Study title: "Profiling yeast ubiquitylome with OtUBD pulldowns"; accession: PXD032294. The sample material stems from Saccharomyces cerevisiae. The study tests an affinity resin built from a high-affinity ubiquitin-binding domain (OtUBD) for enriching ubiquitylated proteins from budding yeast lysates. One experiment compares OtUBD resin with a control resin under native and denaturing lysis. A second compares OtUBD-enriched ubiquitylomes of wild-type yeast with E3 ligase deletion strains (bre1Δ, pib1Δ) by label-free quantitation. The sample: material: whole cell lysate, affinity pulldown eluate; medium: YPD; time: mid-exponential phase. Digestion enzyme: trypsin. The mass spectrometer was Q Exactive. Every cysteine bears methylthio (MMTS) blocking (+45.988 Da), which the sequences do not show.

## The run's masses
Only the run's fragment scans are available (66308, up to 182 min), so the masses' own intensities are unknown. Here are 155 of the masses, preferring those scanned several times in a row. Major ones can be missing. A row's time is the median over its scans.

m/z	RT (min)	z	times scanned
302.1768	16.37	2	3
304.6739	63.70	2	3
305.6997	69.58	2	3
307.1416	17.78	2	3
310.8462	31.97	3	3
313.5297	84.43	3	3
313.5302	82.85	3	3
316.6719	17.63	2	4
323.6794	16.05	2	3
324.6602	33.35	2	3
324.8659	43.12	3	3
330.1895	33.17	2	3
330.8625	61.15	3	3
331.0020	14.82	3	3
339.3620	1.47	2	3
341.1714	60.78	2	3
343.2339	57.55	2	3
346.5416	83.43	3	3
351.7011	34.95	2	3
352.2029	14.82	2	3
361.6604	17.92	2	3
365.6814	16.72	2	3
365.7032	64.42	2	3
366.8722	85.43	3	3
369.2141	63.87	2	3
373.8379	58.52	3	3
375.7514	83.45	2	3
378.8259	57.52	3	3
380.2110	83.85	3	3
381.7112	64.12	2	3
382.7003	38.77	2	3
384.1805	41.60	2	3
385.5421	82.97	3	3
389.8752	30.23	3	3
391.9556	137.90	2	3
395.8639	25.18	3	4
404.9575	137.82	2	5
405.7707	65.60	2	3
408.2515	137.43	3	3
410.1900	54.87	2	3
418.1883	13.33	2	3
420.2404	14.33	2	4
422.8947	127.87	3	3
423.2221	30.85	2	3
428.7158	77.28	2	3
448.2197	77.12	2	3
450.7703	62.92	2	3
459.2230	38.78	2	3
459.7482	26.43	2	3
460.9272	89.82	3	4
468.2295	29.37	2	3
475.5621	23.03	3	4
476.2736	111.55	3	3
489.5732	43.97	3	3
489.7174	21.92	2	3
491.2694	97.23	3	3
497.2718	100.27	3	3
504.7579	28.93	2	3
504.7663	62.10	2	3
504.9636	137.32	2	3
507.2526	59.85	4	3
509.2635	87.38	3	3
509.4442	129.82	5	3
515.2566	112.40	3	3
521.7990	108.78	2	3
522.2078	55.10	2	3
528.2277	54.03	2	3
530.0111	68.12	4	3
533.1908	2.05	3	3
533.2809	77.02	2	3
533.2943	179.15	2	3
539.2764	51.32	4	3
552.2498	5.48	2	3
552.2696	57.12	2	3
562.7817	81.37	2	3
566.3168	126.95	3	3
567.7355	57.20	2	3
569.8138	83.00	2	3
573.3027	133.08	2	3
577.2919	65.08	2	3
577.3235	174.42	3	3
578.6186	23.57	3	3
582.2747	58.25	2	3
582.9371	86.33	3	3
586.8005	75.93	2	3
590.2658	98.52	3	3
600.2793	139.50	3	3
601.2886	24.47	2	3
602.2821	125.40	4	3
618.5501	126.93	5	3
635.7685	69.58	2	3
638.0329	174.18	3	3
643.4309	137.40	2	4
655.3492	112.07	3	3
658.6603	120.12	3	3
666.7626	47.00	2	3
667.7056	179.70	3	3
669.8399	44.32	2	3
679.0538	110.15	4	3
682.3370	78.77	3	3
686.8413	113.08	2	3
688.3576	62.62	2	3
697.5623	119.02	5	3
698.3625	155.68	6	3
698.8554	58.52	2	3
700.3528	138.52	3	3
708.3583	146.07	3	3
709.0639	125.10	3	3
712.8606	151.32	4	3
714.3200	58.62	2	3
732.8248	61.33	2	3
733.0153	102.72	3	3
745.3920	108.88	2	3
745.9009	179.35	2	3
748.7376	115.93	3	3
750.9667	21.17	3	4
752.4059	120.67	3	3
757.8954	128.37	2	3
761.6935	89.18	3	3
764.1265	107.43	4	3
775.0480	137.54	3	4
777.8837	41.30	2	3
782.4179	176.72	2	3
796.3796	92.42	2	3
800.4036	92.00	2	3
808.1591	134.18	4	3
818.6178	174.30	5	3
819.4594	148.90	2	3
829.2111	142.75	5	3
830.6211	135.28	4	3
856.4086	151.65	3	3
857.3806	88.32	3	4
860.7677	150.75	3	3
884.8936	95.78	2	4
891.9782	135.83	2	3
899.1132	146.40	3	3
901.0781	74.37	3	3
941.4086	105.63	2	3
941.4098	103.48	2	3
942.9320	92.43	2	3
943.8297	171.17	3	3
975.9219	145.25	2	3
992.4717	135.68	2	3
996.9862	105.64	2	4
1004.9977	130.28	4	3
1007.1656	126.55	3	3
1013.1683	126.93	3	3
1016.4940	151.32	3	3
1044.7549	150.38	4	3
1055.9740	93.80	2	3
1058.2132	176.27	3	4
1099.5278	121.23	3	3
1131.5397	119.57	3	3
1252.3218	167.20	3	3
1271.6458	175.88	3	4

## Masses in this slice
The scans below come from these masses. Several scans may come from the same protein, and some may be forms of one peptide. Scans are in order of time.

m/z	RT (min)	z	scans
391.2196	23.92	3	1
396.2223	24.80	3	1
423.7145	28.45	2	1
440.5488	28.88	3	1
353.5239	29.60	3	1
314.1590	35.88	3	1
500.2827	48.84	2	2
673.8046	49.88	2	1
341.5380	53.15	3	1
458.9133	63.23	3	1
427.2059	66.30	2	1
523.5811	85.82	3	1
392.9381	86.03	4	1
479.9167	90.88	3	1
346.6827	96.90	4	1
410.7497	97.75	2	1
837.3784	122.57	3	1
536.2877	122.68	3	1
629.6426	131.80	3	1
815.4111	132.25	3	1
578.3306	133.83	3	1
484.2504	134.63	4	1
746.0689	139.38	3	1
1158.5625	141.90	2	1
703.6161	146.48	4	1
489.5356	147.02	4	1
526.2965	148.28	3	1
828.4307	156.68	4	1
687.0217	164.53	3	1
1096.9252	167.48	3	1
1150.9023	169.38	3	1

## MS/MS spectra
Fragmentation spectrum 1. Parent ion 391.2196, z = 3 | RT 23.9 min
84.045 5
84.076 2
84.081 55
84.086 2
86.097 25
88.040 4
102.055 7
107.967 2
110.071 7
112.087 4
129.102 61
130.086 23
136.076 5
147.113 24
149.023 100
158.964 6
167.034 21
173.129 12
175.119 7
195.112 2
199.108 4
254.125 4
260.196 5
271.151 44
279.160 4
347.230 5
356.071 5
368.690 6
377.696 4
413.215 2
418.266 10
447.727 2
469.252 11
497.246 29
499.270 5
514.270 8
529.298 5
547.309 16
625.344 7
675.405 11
Top candidate: RNPEKEASIK
Estimated confidence: 0.99
Other contenders: none found
From: Phosphoglucomutase 1 (PGM1, P33401)
Matched peaks: 147.113 y1; 260.196 y2; 347.230 y3; 418.266 y4; 547.309 y5; 675.405 y6; 271.151 b2; 497.246 b4; 625.344 b5; 377.696 b6^2; 413.215 b7^2; 129.102 y1-H2O; 130.086 y1-NH3; 529.298 y5-H2O; 499.270 y9-H2O^2; 254.125 b2-NH3; 368.690 b6-H2O^2; 447.727 b8-H2O^2; 469.252 a4; 84.045 imm. E-H2O; 84.081 imm. K-NH3; 86.097 imm. L/I; 102.055 imm. E; 112.087 imm. R-NH3

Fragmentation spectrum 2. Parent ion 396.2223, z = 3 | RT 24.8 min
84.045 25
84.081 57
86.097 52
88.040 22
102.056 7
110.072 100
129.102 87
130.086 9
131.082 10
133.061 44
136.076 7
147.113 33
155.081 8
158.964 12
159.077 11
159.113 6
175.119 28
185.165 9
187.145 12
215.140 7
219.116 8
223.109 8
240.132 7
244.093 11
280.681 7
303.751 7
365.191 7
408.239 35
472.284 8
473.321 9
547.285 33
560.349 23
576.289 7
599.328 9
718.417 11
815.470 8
Top candidate: DQKPGTSGLRK
Estimated confidence: 0.99
Other contenders: none found
From: Phosphoglucomutase 1 (PGM1, P33401) (or a close relative)
Matched peaks: 147.113 y1; 473.321 y4; 560.349 y5; 280.681 y5^2; 718.417 y7; 815.470 y8; 408.239 y8^2; 472.284 y9^2; 244.093 b2; 129.102 y1-H2O; 130.086 y1-NH3; 88.040 a1; 84.045 imm. Q-NH3; 84.081 imm. K-NH3; 86.097 imm. L/I

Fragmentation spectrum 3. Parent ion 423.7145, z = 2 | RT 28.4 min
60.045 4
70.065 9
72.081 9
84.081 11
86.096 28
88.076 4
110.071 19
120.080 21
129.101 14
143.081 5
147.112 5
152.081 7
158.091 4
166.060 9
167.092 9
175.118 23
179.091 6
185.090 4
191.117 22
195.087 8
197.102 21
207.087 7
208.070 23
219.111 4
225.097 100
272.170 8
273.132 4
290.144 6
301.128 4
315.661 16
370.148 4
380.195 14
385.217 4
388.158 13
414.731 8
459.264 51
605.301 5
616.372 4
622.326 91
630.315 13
Top candidate: SHYGGGLR
Estimated confidence: 0.99
Other contenders: none found
From: Prolyl 3,4-dihydroxylase TPA1 (TPA1, P40032)
Matched peaks: 175.118 y1; 459.264 y5; 622.326 y6; 380.195 y7^2; 225.097 b2; 388.158 b3; 158.091 y1-NH3; 385.217 y4-NH3; 605.301 y6-NH3; 207.087 b2-H2O; 370.148 b3-H2O; 60.045 a1; 197.102 a2; 273.132 int HY-CO; 301.128 int HY; 86.096 imm. L/I; 110.071 imm. H

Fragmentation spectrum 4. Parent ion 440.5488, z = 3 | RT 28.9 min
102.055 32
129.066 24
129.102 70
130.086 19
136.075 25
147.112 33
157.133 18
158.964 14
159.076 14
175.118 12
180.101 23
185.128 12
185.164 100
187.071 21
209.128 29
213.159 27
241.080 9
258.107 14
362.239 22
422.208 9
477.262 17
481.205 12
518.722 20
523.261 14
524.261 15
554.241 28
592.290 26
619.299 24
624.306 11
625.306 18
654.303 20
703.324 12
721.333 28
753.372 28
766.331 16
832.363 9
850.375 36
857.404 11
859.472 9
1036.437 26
Top candidate: VLAGEEEDDSKK
Estimated confidence: 0.99
Other contenders: none found
From: Calcium/calmodulin-dependent protein kinase II (CMK2, P22517)
Matched peaks: 147.112 y1; 362.239 y3; 477.262 y4; 592.290 y5; 721.333 y6; 850.375 y7; 1036.437 y9; 518.722 y9^2; 554.241 y10^2; 213.159 b2; 129.102 y1-H2O; 130.086 y1-NH3; 703.324 y6-H2O; 832.363 y7-H2O; 481.205 y8-H2O^2; 185.164 a2; 129.066 int AG; 157.133 int LA-CO; 159.076 int GE-CO; 185.128 int LA; 187.071 int GE; 258.107 int AGE; 102.055 imm. E

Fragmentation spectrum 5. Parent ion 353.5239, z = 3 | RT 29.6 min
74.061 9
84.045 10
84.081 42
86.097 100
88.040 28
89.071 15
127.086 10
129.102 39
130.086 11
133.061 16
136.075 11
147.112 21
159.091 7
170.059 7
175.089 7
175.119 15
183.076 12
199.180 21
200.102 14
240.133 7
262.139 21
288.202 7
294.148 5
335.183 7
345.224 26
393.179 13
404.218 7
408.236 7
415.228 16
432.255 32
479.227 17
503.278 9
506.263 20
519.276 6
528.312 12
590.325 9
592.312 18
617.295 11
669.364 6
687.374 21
Compared with scan 2, this peptide measures about 128.10 Da lighter. Moved by the same mass, divided by the ion's charge: that scan's y4 to 345.224 (y3 here), y5 to 432.255 (y4 here), y7 to 590.325 (y6 here), y8 to 687.374 (y7 here), y9^2 to 408.236 (y8^2 here).
Top candidate: DQKPGTSGLR
Estimated confidence: 0.99
Other contenders: none found
From: Phosphoglucomutase 1 (PGM1, P33401) (or a close relative)
Matched peaks: 175.119 y1; 288.202 y2; 345.224 y3; 432.255 y4; 590.325 y6; 687.374 y7; 408.236 y8^2; 415.228 y4-NH3; 669.364 y7-H2O; 335.183 y7-H2O^2; 88.040 a1; 74.061 imm. T; 84.045 imm. Q-NH3; 84.081 imm. K-NH3; 86.097 imm. L/I

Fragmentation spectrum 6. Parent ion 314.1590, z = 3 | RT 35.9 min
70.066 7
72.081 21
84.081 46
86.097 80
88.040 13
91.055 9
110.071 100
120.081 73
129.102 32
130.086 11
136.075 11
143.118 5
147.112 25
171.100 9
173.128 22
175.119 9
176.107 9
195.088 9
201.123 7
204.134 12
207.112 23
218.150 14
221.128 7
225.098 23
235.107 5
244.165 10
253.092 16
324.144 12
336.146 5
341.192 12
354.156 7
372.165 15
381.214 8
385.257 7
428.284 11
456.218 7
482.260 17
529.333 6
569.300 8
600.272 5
Top candidate: HSFLDHGK
Estimated confidence: 0.99
Other contenders: none found
From: Probable alpha-1,6-mannosyltransferase MNN11 (MNN11, P46985)
Matched peaks: 147.112 y1; 204.134 y2; 341.192 y3; 171.100 y3^2; 456.218 y4; 569.300 y5; 225.098 b2; 372.165 b3; 600.272 b5; 129.102 y1-H2O; 130.086 y1-NH3; 354.156 b3-H2O; 195.088 int HG; 207.112 int SF-CO; 235.107 int SF; 253.092 int DH; 84.081 imm. K-NH3; 86.097 imm. L/I; 88.040 imm. D; 110.071 imm. H; 120.081 imm. F

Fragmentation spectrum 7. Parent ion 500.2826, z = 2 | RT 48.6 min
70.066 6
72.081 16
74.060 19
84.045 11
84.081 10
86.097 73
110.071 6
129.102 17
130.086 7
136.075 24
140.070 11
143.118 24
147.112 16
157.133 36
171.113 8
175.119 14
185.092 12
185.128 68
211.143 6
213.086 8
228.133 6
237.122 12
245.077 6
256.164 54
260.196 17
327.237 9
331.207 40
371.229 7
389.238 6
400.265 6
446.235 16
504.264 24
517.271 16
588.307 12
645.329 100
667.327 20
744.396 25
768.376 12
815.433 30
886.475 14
Top candidate: IAAVGAAN(+0.98)GVR
Estimated confidence: 0.99
Other contenders: none found
From: Phosphoglucomutase 1 (PGM1, P33401)
Matched peaks: 175.119 y1; 331.207 y3; 446.235 y4; 517.271 y5; 588.307 y6; 645.329 y7; 744.396 y8; 815.433 y9; 886.475 y10; 185.128 b2; 256.164 b3; 157.133 a2; 143.118 int AV-CO; 171.113 int AV; 228.133 int AVG; 72.081 imm. V; 86.097 imm. L/I

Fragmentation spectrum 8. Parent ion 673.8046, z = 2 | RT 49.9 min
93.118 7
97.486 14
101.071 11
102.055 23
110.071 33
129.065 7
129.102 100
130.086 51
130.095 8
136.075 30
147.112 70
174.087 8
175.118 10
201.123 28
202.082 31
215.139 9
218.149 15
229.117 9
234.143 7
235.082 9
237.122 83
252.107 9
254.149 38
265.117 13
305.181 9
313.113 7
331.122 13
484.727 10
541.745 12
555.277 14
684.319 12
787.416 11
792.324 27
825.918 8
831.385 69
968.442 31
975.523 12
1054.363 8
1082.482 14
Top candidate: TYNHFEYSSAK
Estimated confidence: 0.99
Other contenders: none found
From: Probable alpha-1,6-mannosyltransferase MNN11 (MNN11, P46985)
Matched peaks: 147.112 y1; 218.149 y2; 305.181 y3; 555.277 y5; 684.319 y6; 831.385 y7; 968.442 y8; 484.727 y8^2; 1082.482 y9; 541.745 y9^2; 265.117 b2; 792.324 b6; 129.102 y1-H2O; 130.086 y1-NH3; 201.123 y2-NH3; 237.122 a2; 252.107 int NH; 102.055 imm. E; 110.071 imm. H; 136.075 imm. Y

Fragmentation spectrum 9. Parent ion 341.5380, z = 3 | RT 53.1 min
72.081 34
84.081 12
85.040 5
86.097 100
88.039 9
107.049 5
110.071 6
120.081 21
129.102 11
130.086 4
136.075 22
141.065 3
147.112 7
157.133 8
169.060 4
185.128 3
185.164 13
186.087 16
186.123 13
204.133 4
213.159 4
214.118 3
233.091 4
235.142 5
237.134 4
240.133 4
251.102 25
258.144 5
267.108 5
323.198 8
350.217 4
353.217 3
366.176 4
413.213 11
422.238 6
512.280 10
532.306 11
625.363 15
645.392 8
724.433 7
Top candidate: IANVLVHEK
Estimated confidence: 0.99
Other contenders: none found
From: Replication factor C subunit 3 (RFC3, P38629)
Matched peaks: 147.112 y1; 413.213 y3; 512.280 y4; 625.363 y5; 724.433 y6; 185.128 b2; 129.102 y1-H2O; 130.086 y1-NH3; 258.144 y2-H2O; 157.133 a2; 185.164 int VL-CO; 186.087 int AN; 186.123 int NV-CO; 213.159 int VL; 214.118 int NV; 237.134 int VH; 267.108 int HE; 350.217 int LVH; 366.176 int VHE; 72.081 imm. V; 84.081 imm. K-NH3; 86.097 imm. L/I; 110.071 imm. H

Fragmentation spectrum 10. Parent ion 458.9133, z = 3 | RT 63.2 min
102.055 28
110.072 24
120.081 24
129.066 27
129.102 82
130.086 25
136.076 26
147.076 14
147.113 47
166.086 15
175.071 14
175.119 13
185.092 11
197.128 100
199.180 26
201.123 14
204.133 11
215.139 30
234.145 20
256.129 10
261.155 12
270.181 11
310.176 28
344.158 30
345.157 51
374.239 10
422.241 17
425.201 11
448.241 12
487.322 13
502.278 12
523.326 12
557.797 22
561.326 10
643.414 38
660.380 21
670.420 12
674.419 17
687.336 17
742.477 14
Top candidate: EIETEIHFTKK
Estimated confidence: 0.90
Other contenders: none found
From: Prolyl 3,4-dihydroxylase TPA1 (TPA1, P40032)
Matched peaks: 147.113 y1; 523.326 y4; 660.380 y5; 502.278 y8^2; 129.102 y1-H2O; 130.086 y1-NH3; 557.797 y9-H2O^2; 102.055 a1; 215.139 a2; 110.072 imm. H; 120.081 imm. F

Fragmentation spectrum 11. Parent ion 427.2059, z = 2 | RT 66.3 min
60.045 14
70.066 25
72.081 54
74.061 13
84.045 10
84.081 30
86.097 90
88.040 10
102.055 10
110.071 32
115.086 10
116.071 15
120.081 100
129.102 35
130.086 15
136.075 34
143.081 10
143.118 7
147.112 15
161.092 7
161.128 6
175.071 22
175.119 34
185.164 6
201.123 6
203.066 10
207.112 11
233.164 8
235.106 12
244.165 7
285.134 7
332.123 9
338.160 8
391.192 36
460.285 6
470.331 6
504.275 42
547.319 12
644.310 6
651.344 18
Top candidate: DSFLTDR
Estimated confidence: 0.95
Other contenders: none found
From: DNA-directed RNA polymerase I subunit RPA135 (RPA135, P22138)
Matched peaks: 175.119 y1; 391.192 y3; 504.275 y4; 651.344 y5; 203.066 b2; 332.123 b3-H2O; 88.040 a1; 175.071 a2; 207.112 int SF-CO; 235.106 int SF; 60.045 imm. S; 74.061 imm. T; 86.097 imm. L/I; 120.081 imm. F

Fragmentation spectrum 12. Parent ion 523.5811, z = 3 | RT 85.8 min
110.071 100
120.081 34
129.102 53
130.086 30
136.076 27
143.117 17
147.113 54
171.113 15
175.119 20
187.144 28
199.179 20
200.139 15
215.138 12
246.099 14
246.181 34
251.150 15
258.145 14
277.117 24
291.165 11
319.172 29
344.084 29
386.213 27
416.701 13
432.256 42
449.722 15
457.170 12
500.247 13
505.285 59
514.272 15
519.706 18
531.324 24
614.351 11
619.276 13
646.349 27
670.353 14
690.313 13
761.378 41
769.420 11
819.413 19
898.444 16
Top candidate: GCHLLTHDDVIGSR
Estimated confidence: 0.99
Other contenders: none found
From: Prolyl 3,4-dihydroxylase TPA1 (TPA1, P40032)
Matched peaks: 175.119 y1; 319.172 y3; 432.256 y4; 531.324 y5; 646.349 y6; 761.378 y7; 898.444 y8; 449.722 y8^2; 500.247 y9^2; 344.084 b3; 457.170 b4; 519.706 b9^2; 258.145 int IGS; 110.071 imm. H

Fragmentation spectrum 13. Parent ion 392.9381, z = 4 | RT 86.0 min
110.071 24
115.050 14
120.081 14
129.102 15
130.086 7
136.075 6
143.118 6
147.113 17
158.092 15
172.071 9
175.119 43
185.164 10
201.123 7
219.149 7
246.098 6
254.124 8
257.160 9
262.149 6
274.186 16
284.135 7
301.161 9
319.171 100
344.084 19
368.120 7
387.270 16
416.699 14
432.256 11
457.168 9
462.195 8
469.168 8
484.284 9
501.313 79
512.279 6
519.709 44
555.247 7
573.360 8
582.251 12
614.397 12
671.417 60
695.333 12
The same neutral mass as scan 12, in a different charge state and at about the same time. The peaks in common include scan 12's b3, b4, b9^2, y1, y3 and y4.
Top candidate: GCHLLTHDDVIGSR
Estimated confidence: 0.99
Other contenders: none found
From: Prolyl 3,4-dihydroxylase TPA1 (TPA1, P40032)
Matched peaks: 175.119 y1; 262.149 y2; 319.171 y3; 432.256 y4; 344.084 b3; 457.168 b4; 462.195 b8^2; 519.709 b9^2; 158.092 y1-NH3; 301.161 y3-H2O; 257.160 y5-H2O^2; 368.120 int HDD; 469.168 int THDD; 110.071 imm. H

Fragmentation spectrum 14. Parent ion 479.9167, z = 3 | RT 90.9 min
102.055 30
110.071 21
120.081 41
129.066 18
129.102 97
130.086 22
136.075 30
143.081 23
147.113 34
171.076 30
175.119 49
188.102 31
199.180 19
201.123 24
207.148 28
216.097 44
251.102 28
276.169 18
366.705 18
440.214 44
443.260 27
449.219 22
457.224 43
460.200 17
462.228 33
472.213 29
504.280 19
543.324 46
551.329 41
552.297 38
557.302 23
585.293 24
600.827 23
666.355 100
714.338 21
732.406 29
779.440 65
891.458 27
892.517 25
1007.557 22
Top candidate: NTNTDIIDTFKR
Estimated confidence: 0.99
Other contenders: none found
From: Riboflavin kinase (FMN1, Q03778)
Matched peaks: 175.119 y1; 551.329 y4; 276.169 y4^2; 666.355 y5; 779.440 y6; 892.517 y7; 1007.557 y8; 504.280 y8^2; 216.097 b2; 188.102 a2; 120.081 imm. F

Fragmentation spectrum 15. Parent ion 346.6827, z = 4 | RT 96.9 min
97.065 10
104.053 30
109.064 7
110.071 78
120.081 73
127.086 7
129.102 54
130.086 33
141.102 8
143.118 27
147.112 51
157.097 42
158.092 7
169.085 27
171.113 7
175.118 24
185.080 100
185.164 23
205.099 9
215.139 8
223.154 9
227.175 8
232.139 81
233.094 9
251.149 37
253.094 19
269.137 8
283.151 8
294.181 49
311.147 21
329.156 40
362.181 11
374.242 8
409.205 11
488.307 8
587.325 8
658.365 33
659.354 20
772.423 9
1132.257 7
Top candidate: TMELHIIHDFK
Estimated confidence: 0.99
Other contenders: none found
From: Riboflavin kinase (FMN1, Q03778)
Matched peaks: 147.112 y1; 294.181 y2; 409.205 y3; 659.354 y5; 772.423 y6; 233.094 b2; 129.102 y1-H2O; 130.086 y1-NH3; 205.099 a2; 104.053 imm. M; 110.071 imm. H; 120.081 imm. F

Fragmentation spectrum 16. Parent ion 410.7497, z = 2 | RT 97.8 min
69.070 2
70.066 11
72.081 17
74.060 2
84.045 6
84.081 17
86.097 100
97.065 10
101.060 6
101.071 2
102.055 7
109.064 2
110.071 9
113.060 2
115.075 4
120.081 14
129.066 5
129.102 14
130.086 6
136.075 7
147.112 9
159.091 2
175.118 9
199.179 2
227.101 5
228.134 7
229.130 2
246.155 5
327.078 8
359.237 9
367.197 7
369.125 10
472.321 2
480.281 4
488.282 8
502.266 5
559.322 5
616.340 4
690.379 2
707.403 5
Top candidate: LNLLGYK
Estimated confidence: 0.99
Other contenders: none found
From: Non-structural maintenance of chromosomes element 1 (NSE1, Q07913)
Matched peaks: 147.112 y1; 367.197 y3; 480.281 y4; 707.403 y6; 228.134 b2; 129.102 y1-H2O; 130.086 y1-NH3; 690.379 y6-NH3; 84.081 imm. K-NH3; 86.097 imm. L/I; 136.075 imm. Y

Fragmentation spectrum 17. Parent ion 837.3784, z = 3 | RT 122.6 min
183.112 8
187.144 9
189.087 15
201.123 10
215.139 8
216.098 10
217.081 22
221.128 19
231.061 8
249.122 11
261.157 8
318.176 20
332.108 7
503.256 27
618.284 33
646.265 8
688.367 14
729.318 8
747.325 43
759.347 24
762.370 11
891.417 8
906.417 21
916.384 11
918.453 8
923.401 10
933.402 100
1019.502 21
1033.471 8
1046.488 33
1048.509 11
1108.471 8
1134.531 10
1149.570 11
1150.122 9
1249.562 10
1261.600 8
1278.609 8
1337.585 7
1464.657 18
Top candidate: SEDGEKIFIDDSQIWEDGQGNK
Estimated confidence: 0.99
Other contenders: none found
From: DNA-directed RNA polymerase I subunit RPA135 (RPA135, P22138)
Matched peaks: 261.157 y2; 318.176 y3; 503.256 y5; 618.284 y6; 747.325 y7; 933.402 y8; 1046.488 y9; 217.081 b2; 332.108 b3; 646.265 b6; 759.347 b7; 906.417 b8; 1019.502 b9; 1134.531 b10; 1249.562 b11; 1464.657 b13; 729.318 y7-H2O; 916.384 y8-NH3; 189.087 a2; 216.098 int SQ; 231.061 int DD

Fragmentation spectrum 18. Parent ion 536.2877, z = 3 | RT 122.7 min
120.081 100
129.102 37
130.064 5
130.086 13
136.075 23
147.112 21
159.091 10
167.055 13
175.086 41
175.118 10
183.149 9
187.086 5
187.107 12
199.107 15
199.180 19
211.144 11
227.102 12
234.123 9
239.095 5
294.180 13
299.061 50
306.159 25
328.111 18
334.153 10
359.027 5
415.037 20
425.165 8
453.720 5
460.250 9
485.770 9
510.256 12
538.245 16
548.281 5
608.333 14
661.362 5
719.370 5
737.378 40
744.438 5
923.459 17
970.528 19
Top candidate: PDDPLVPEIAHIYK
Estimated confidence: 0.90
Other contenders: none found
From: Ubiquitin-conjugating enzyme E2 4 (UBC4, P15731)
Matched peaks: 147.112 y1; 744.438 y6; 970.528 y8; 485.770 y8^2; 328.111 b3; 425.165 b4; 538.245 b5; 129.102 y1-H2O; 130.086 y1-NH3; 510.256 a5; 136.075 imm. Y

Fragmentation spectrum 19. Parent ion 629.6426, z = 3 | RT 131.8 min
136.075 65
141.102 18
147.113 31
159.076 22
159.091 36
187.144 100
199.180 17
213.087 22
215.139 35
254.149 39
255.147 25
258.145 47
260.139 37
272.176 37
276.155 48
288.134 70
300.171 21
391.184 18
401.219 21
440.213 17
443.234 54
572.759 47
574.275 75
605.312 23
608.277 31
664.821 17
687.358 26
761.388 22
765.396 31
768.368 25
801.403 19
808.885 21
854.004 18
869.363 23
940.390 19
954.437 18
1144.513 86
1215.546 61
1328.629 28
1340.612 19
Top candidate: none found

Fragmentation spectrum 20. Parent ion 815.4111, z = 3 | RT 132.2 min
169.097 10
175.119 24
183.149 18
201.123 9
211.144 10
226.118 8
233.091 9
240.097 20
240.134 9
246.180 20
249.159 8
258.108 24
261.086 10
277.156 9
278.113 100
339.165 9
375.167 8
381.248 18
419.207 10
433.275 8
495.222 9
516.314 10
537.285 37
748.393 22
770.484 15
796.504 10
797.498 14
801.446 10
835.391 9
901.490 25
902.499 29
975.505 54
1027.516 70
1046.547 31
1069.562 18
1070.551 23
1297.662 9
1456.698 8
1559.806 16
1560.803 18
Top candidate: YNLPN(+0.98)GGPAPESVTNAIWEASKK
Estimated confidence: 0.85
Other contenders: none found
From: Phosphoglucomutase 1 (PGM1, P33401)
Matched peaks: 433.275 y4; 748.393 y6; 1046.547 y9; 1559.806 y14; 1027.516 y20^2; 278.113 b2; 261.086 b2-NH3; 226.118 int GPA; 1560.803 y14+i

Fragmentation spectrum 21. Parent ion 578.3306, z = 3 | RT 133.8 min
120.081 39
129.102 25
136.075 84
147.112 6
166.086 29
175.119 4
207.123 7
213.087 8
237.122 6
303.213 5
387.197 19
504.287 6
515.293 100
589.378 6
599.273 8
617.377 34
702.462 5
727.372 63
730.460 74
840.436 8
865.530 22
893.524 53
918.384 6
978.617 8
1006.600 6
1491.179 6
Top candidate: RISFILYLPDPDRK
Estimated confidence: 0.99
Other contenders: none found
From: Prolyl 3,4-dihydroxylase TPA1 (TPA1, P40032)
Matched peaks: 147.112 y1; 303.213 y2; 515.293 y4; 727.372 y6; 504.287 b4; 617.377 b5; 730.460 b6; 893.524 b7; 1006.600 b8; 129.102 y1-H2O; 589.378 a5; 702.462 a6; 865.530 a7; 978.617 a8; 213.087 int PD; 120.081 imm. F; 136.075 imm. Y

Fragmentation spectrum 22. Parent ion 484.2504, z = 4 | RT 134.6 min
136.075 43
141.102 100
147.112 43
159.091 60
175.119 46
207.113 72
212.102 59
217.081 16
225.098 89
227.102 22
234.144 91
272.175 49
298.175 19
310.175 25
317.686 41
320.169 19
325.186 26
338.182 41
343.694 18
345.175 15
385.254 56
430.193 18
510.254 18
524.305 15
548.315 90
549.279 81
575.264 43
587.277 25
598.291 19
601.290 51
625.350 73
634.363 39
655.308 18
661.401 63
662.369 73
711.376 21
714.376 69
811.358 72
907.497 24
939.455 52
Top candidate: LSHPNIVSFKDWFESK
Estimated confidence: 0.99
Other contenders: none found
From: Calcium/calmodulin-dependent protein kinase II (CMK2, P22517)
Matched peaks: 147.112 y1; 234.144 y2; 510.254 y4; 811.358 y6; 939.455 y7; 587.277 y9^2; 338.182 b3; 549.279 b5; 662.369 b6; 345.175 y3-H2O; 320.169 b3-H2O; 634.363 a6; 325.186 int PNI; 159.091 imm. W

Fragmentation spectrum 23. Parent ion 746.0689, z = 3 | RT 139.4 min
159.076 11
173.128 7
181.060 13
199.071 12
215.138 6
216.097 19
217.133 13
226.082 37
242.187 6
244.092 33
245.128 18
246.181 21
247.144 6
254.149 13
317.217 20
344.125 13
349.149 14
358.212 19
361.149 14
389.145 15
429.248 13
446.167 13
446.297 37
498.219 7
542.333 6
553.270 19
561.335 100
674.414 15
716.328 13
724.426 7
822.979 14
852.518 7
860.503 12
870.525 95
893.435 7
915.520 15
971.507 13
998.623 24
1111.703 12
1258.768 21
Top candidate: ENYGQTADVFLKPVIN(+0.98)SIVK
Estimated confidence: 0.95
Other contenders: none found
From: Phosphoglucomutase 1 (PGM1, P33401)
Matched peaks: 246.181 y2; 446.297 y4; 674.414 y6; 870.525 y8; 998.623 y9; 1111.703 y10; 1258.768 y11; 822.979 y15^2; 915.520 y17^2; 244.092 b2; 215.138 y4-NH3^2; 852.518 y8-H2O; 226.082 b2-H2O; 389.145 b3-H2O; 446.167 b4-H2O; 216.097 a2; 242.187 int LK; 247.144 int VF; 349.149 int YGQ

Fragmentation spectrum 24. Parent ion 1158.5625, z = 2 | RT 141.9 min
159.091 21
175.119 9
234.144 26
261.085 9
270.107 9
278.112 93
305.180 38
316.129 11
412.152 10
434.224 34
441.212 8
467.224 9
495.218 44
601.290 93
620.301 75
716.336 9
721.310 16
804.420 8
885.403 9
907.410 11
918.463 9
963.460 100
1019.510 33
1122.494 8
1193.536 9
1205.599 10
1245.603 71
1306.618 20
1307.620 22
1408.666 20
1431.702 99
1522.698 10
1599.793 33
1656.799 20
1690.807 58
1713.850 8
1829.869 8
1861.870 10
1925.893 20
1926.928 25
Against scan 20, the neutral mass is about 128.10 Da lighter. Shared peaks include that scan's b2. Moved by the same mass, divided by the ion's charge: that scan's y4 to 305.180 (y3 here), y6 to 620.301 (y5 here), y9 to 918.463 (y8 here), y14 to 1431.702 (y13 here), y20^2 to 963.460 (y19^2 here).
Top candidate: YNLPN(+0.98)GGPAPESVTNAIWEASK
Estimated confidence: 0.95
Other contenders: none found
From: Phosphoglucomutase 1 (PGM1, P33401)
Matched peaks: 234.144 y2; 305.180 y3; 434.224 y4; 620.301 y5; 804.420 y7; 918.463 y8; 1019.510 y9; 1205.599 y11; 1431.702 y13; 1599.793 y15; 1656.799 y16; 1713.850 y17; 963.460 y19^2; 278.112 b2; 885.403 b9; 261.085 b2-NH3; 270.107 int PN(+0.98)G; 316.129 int WE; 495.218 int PN(+0.98)GGPA; 159.091 imm. W

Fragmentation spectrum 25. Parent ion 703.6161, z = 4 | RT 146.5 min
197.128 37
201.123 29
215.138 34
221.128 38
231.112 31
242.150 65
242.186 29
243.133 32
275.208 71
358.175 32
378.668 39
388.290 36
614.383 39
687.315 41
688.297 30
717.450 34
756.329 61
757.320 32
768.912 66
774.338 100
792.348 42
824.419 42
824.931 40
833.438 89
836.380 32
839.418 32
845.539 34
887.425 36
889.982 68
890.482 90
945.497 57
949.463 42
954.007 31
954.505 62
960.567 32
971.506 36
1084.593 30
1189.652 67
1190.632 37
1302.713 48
Top candidate: QFVENSSLQIESFLNDDKSELLKK
Estimated confidence: 0.99
Other contenders: none found
From: Prolyl 3,4-dihydroxylase TPA1 (TPA1, P40032)
Matched peaks: 275.208 y2; 388.290 y3; 717.450 y6; 845.539 y7; 960.567 y8; 1189.652 y10; 1302.713 y11; 768.912 y13^2; 833.438 y14^2; 889.982 y15^2; 954.007 y16^2; 792.348 b7; 824.419 y14-H2O^2; 824.931 y14-NH3^2; 945.497 y16-NH3^2; 358.175 b3-NH3; 687.315 b6-H2O; 688.297 b6-NH3; 774.338 b7-H2O; 887.425 b8-H2O; 201.123 int SL; 215.138 int IE-CO; 242.150 int LQ; 242.186 int LK; 243.133 int IE; 890.482 y15^2+i; 954.505 y16^2+i

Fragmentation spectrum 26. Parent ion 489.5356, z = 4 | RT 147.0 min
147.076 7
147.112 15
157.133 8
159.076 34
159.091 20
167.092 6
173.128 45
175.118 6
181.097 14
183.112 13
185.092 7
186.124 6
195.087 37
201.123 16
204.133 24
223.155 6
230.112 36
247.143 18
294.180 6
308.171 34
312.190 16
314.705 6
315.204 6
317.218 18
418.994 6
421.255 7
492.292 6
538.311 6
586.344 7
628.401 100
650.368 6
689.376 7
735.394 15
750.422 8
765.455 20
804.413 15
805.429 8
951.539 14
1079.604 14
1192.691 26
Top candidate: LSAAIGHILQWHPTLLGK
Estimated confidence: 0.99
Other contenders: none found
From: Probable alpha-1,6-mannosyltransferase MNN11 (MNN11, P46985)
Matched peaks: 147.112 y1; 204.133 y2; 317.218 y3; 628.401 y6; 314.705 y6^2; 765.455 y7; 951.539 y8; 1079.604 y9; 1192.691 y10; 750.422 y13^2; 538.311 y14^3; 201.123 b2; 650.368 b7; 186.124 y2-H2O; 183.112 b2-H2O; 173.128 a2; 159.076 int SA; 167.092 int GH-CO; 195.087 int GH; 230.112 int SAA; 294.180 int PTL-H2O; 308.171 int IGH; 312.190 int PTL; 421.255 int IGHI; 492.292 int HILQ; 159.091 imm. W

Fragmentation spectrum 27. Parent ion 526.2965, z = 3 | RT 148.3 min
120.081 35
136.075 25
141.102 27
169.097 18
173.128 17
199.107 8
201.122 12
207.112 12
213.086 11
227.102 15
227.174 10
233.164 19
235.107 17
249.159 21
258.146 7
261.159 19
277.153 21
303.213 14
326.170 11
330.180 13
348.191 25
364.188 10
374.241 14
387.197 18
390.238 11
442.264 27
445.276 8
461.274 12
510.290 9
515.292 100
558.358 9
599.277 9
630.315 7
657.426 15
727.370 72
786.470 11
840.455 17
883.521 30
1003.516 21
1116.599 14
Against scan 21, this peptide measures about 156.10 Da lighter. The peaks in common include that scan's y2, y4 and y6. Shifted by that mass: that scan's b4 to 348.191 (b3 here), b5 to 461.274 (b4 here).
Top candidate: ISFILYLPDPDRK
Estimated confidence: 0.99
Other contenders: none found
From: Prolyl 3,4-dihydroxylase TPA1 (TPA1, P40032)
Matched peaks: 303.213 y2; 515.292 y4; 258.146 y4^2; 630.315 y5; 727.370 y6; 364.188 y6^2; 840.455 y7; 1003.516 y8; 1116.599 y9; 201.122 b2; 348.191 b3; 461.274 b4; 330.180 b3-H2O; 173.128 a2; 207.112 int SF-CO; 213.086 int PD; 227.174 int IL; 233.164 int FI-CO; 235.107 int SF; 249.159 int LY-CO; 261.159 int FI; 277.153 int LY; 326.170 int LPD; 374.241 int FIL; 390.238 int ILY; 120.081 imm. F; 136.075 imm. Y

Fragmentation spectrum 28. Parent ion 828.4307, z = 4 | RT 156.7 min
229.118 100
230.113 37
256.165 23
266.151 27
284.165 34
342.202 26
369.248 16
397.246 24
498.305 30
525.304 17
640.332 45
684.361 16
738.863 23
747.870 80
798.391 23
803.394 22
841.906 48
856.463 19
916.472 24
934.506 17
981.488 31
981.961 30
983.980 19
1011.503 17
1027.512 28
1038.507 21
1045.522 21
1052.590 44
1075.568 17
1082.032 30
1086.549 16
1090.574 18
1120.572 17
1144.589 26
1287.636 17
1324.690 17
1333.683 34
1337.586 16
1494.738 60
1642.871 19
Top candidate: not identified

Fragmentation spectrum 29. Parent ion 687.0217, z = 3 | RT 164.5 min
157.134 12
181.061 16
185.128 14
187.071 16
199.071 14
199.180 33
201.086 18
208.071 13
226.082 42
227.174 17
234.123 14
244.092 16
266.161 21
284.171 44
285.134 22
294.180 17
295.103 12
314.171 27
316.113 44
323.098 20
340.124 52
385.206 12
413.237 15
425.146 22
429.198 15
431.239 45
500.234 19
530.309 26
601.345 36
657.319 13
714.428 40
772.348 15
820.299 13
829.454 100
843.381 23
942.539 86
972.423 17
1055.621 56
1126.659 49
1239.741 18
Top candidate: ENNFDAELALIDLAVFHK
Estimated confidence: 0.99
Other contenders: none found
From: Prolyl 3,4-dihydroxylase TPA1 (TPA1, P40032)
Matched peaks: 284.171 y2; 431.239 y3; 530.309 y4; 601.345 y5; 714.428 y6; 829.454 y7; 942.539 y8; 1055.621 y9; 1126.659 y10; 1239.741 y11; 244.092 b2; 266.161 y2-H2O; 226.082 b2-H2O; 340.124 b3-H2O; 157.134 int LA-CO; 185.128 int LA; 187.071 int DA; 199.180 int LI-CO; 201.086 int AE; 227.174 int LI; 285.134 int FH; 314.171 int AEL; 316.113 int DAE; 385.206 int AELA; 413.237 int ALID; 429.198 int DAEL

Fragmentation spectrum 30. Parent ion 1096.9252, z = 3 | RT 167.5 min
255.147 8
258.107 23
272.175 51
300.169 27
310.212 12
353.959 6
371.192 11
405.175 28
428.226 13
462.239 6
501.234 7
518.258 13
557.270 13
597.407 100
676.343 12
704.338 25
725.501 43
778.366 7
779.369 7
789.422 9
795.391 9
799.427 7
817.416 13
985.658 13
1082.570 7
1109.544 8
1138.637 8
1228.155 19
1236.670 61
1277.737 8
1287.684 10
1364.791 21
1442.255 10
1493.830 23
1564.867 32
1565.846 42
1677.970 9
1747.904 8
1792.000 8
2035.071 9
Top candidate: WIQEFLPVLENQNLAESYEFIKPLVIR
Estimated confidence: 0.99
Other contenders: none found
From: Probable alpha-1,6-mannosyltransferase MNN11 (MNN11, P46985)
Matched peaks: 597.407 y5; 725.501 y6; 985.658 y8; 1364.791 y11; 1493.830 y12; 1564.867 y13; 1677.970 y14; 1792.000 y15; 1236.670 y21^2; 300.169 b2; 428.226 b3; 557.270 b4; 704.338 b5; 817.416 b6; 1228.155 y21-NH3^2; 272.175 a2; 676.343 a5; 789.422 a6; 258.107 int QE; 310.212 int LPV; 371.192 int IQE; 405.175 int QEF; 518.258 int IQEF

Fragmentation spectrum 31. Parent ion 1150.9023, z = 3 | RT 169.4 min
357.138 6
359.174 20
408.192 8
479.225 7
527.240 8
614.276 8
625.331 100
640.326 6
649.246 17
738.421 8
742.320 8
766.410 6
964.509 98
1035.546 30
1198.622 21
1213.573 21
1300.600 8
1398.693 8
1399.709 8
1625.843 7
Top candidate: NMIYGYGPAFVSPGDSVAIIAEYAPEIPYFAK
Estimated confidence: 0.90
Other contenders: none found
From: Phosphoglucomutase 1 (PGM1, P33401)
Matched peaks: 625.331 y5; 738.421 y6; 964.509 y8; 1035.546 y9; 1198.622 y10; 1398.693 y12; 359.174 b3; 742.320 b6; 1213.573 b11; 1300.600 b12; 357.138 int SPGD; 408.192 int MIY; 479.225 int PYFA

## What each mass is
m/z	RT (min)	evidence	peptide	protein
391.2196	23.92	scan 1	RNPEKEASIK	PGM1
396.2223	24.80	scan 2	DQKPGTSGLRK	PGM1 (or a close relative)
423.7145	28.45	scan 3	SHYGGGLR	TPA1
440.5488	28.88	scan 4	VLAGEEEDDSKK	CMK2
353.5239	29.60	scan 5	DQKPGTSGLR	PGM1 (or a close relative)
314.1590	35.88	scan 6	HSFLDHGK	MNN11
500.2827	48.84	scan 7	IAAVGAAN(+0.98)GVR	PGM1
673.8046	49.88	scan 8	TYNHFEYSSAK	MNN11
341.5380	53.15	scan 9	IANVLVHEK	RFC3
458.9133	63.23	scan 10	EIETEIHFTKK	TPA1
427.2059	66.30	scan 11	DSFLTDR	RPA135
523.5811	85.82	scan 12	GCHLLTHDDVIGSR	TPA1
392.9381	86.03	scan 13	GCHLLTHDDVIGSR	TPA1
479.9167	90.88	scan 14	NTNTDIIDTFKR	FMN1
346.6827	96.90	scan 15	TMELHIIHDFK	FMN1
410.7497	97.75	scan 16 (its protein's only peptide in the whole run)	LNLLGYK	NSE1 (rests on one peptide)
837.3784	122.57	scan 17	SEDGEKIFIDDSQIWEDGQGNK	RPA135
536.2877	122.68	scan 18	PDDPLVPEIAHIYK	UBC4
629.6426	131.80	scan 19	unknown	-
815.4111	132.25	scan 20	YNLPN(+0.98)GGPAPESVTNAIWEASKK	PGM1
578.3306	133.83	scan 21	RISFILYLPDPDRK	TPA1
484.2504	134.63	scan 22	LSHPNIVSFKDWFESK	CMK2
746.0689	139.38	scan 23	ENYGQTADVFLKPVIN(+0.98)SIVK	PGM1
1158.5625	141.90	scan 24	YNLPN(+0.98)GGPAPESVTNAIWEASK	PGM1
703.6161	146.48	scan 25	QFVENSSLQIESFLNDDKSELLKK	TPA1
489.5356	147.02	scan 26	LSAAIGHILQWHPTLLGK	MNN11
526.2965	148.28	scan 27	ISFILYLPDPDRK	TPA1
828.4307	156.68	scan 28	unknown	-
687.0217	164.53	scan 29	ENNFDAELALIDLAVFHK	TPA1
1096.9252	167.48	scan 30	WIQEFLPVLENQNLAESYEFIKPLVIR	MNN11
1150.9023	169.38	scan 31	NMIYGYGPAFVSPGDSVAIIAEYAPEIPYFAK	PGM1

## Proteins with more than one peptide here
- Scans 1, 2, 5, 7, 20, 23, 24 and 31: 8 peptides of Phosphoglucomutase 1 (PGM1, P33401). These scans cover residues 15-25, 74-84, 134-156, 297-328, 411-420 and 534-553 of its 570 residues. 2 of the peptides could also come from a close relative.
- Scans 3, 10, 12, 13, 21, 25, 27 and 29: 7 peptides of Prolyl 3,4-dihydroxylase TPA1 (TPA1, P40032). These scans cover residues 73-83, 153-180, 183-190, 358-381 and 462-479 of its 644 residues.
- Scans 4 and 22: 2 peptides of Calcium/calmodulin-dependent protein kinase II (CMK2, P22517). These scans cover residues 103-118 and 424-435 of its 447 residues.
- Scans 6, 8, 26 and 30: 4 peptides of Probable alpha-1,6-mannosyltransferase MNN11 (MNN11, P46985). These scans cover residues 141-148, 198-224, 280-290 and 338-355 of its 422 residues.
- Scans 11 and 17: 2 peptides of DNA-directed RNA polymerase I subunit RPA135 (RPA135, P22138). These scans cover residues 299-305 and 1145-1166 of its 1203 residues.
- Scans 14 and 15: 2 peptides of Riboflavin kinase (FMN1, Q03778). These scans cover residues 23-34 and 153-163 of its 218 residues.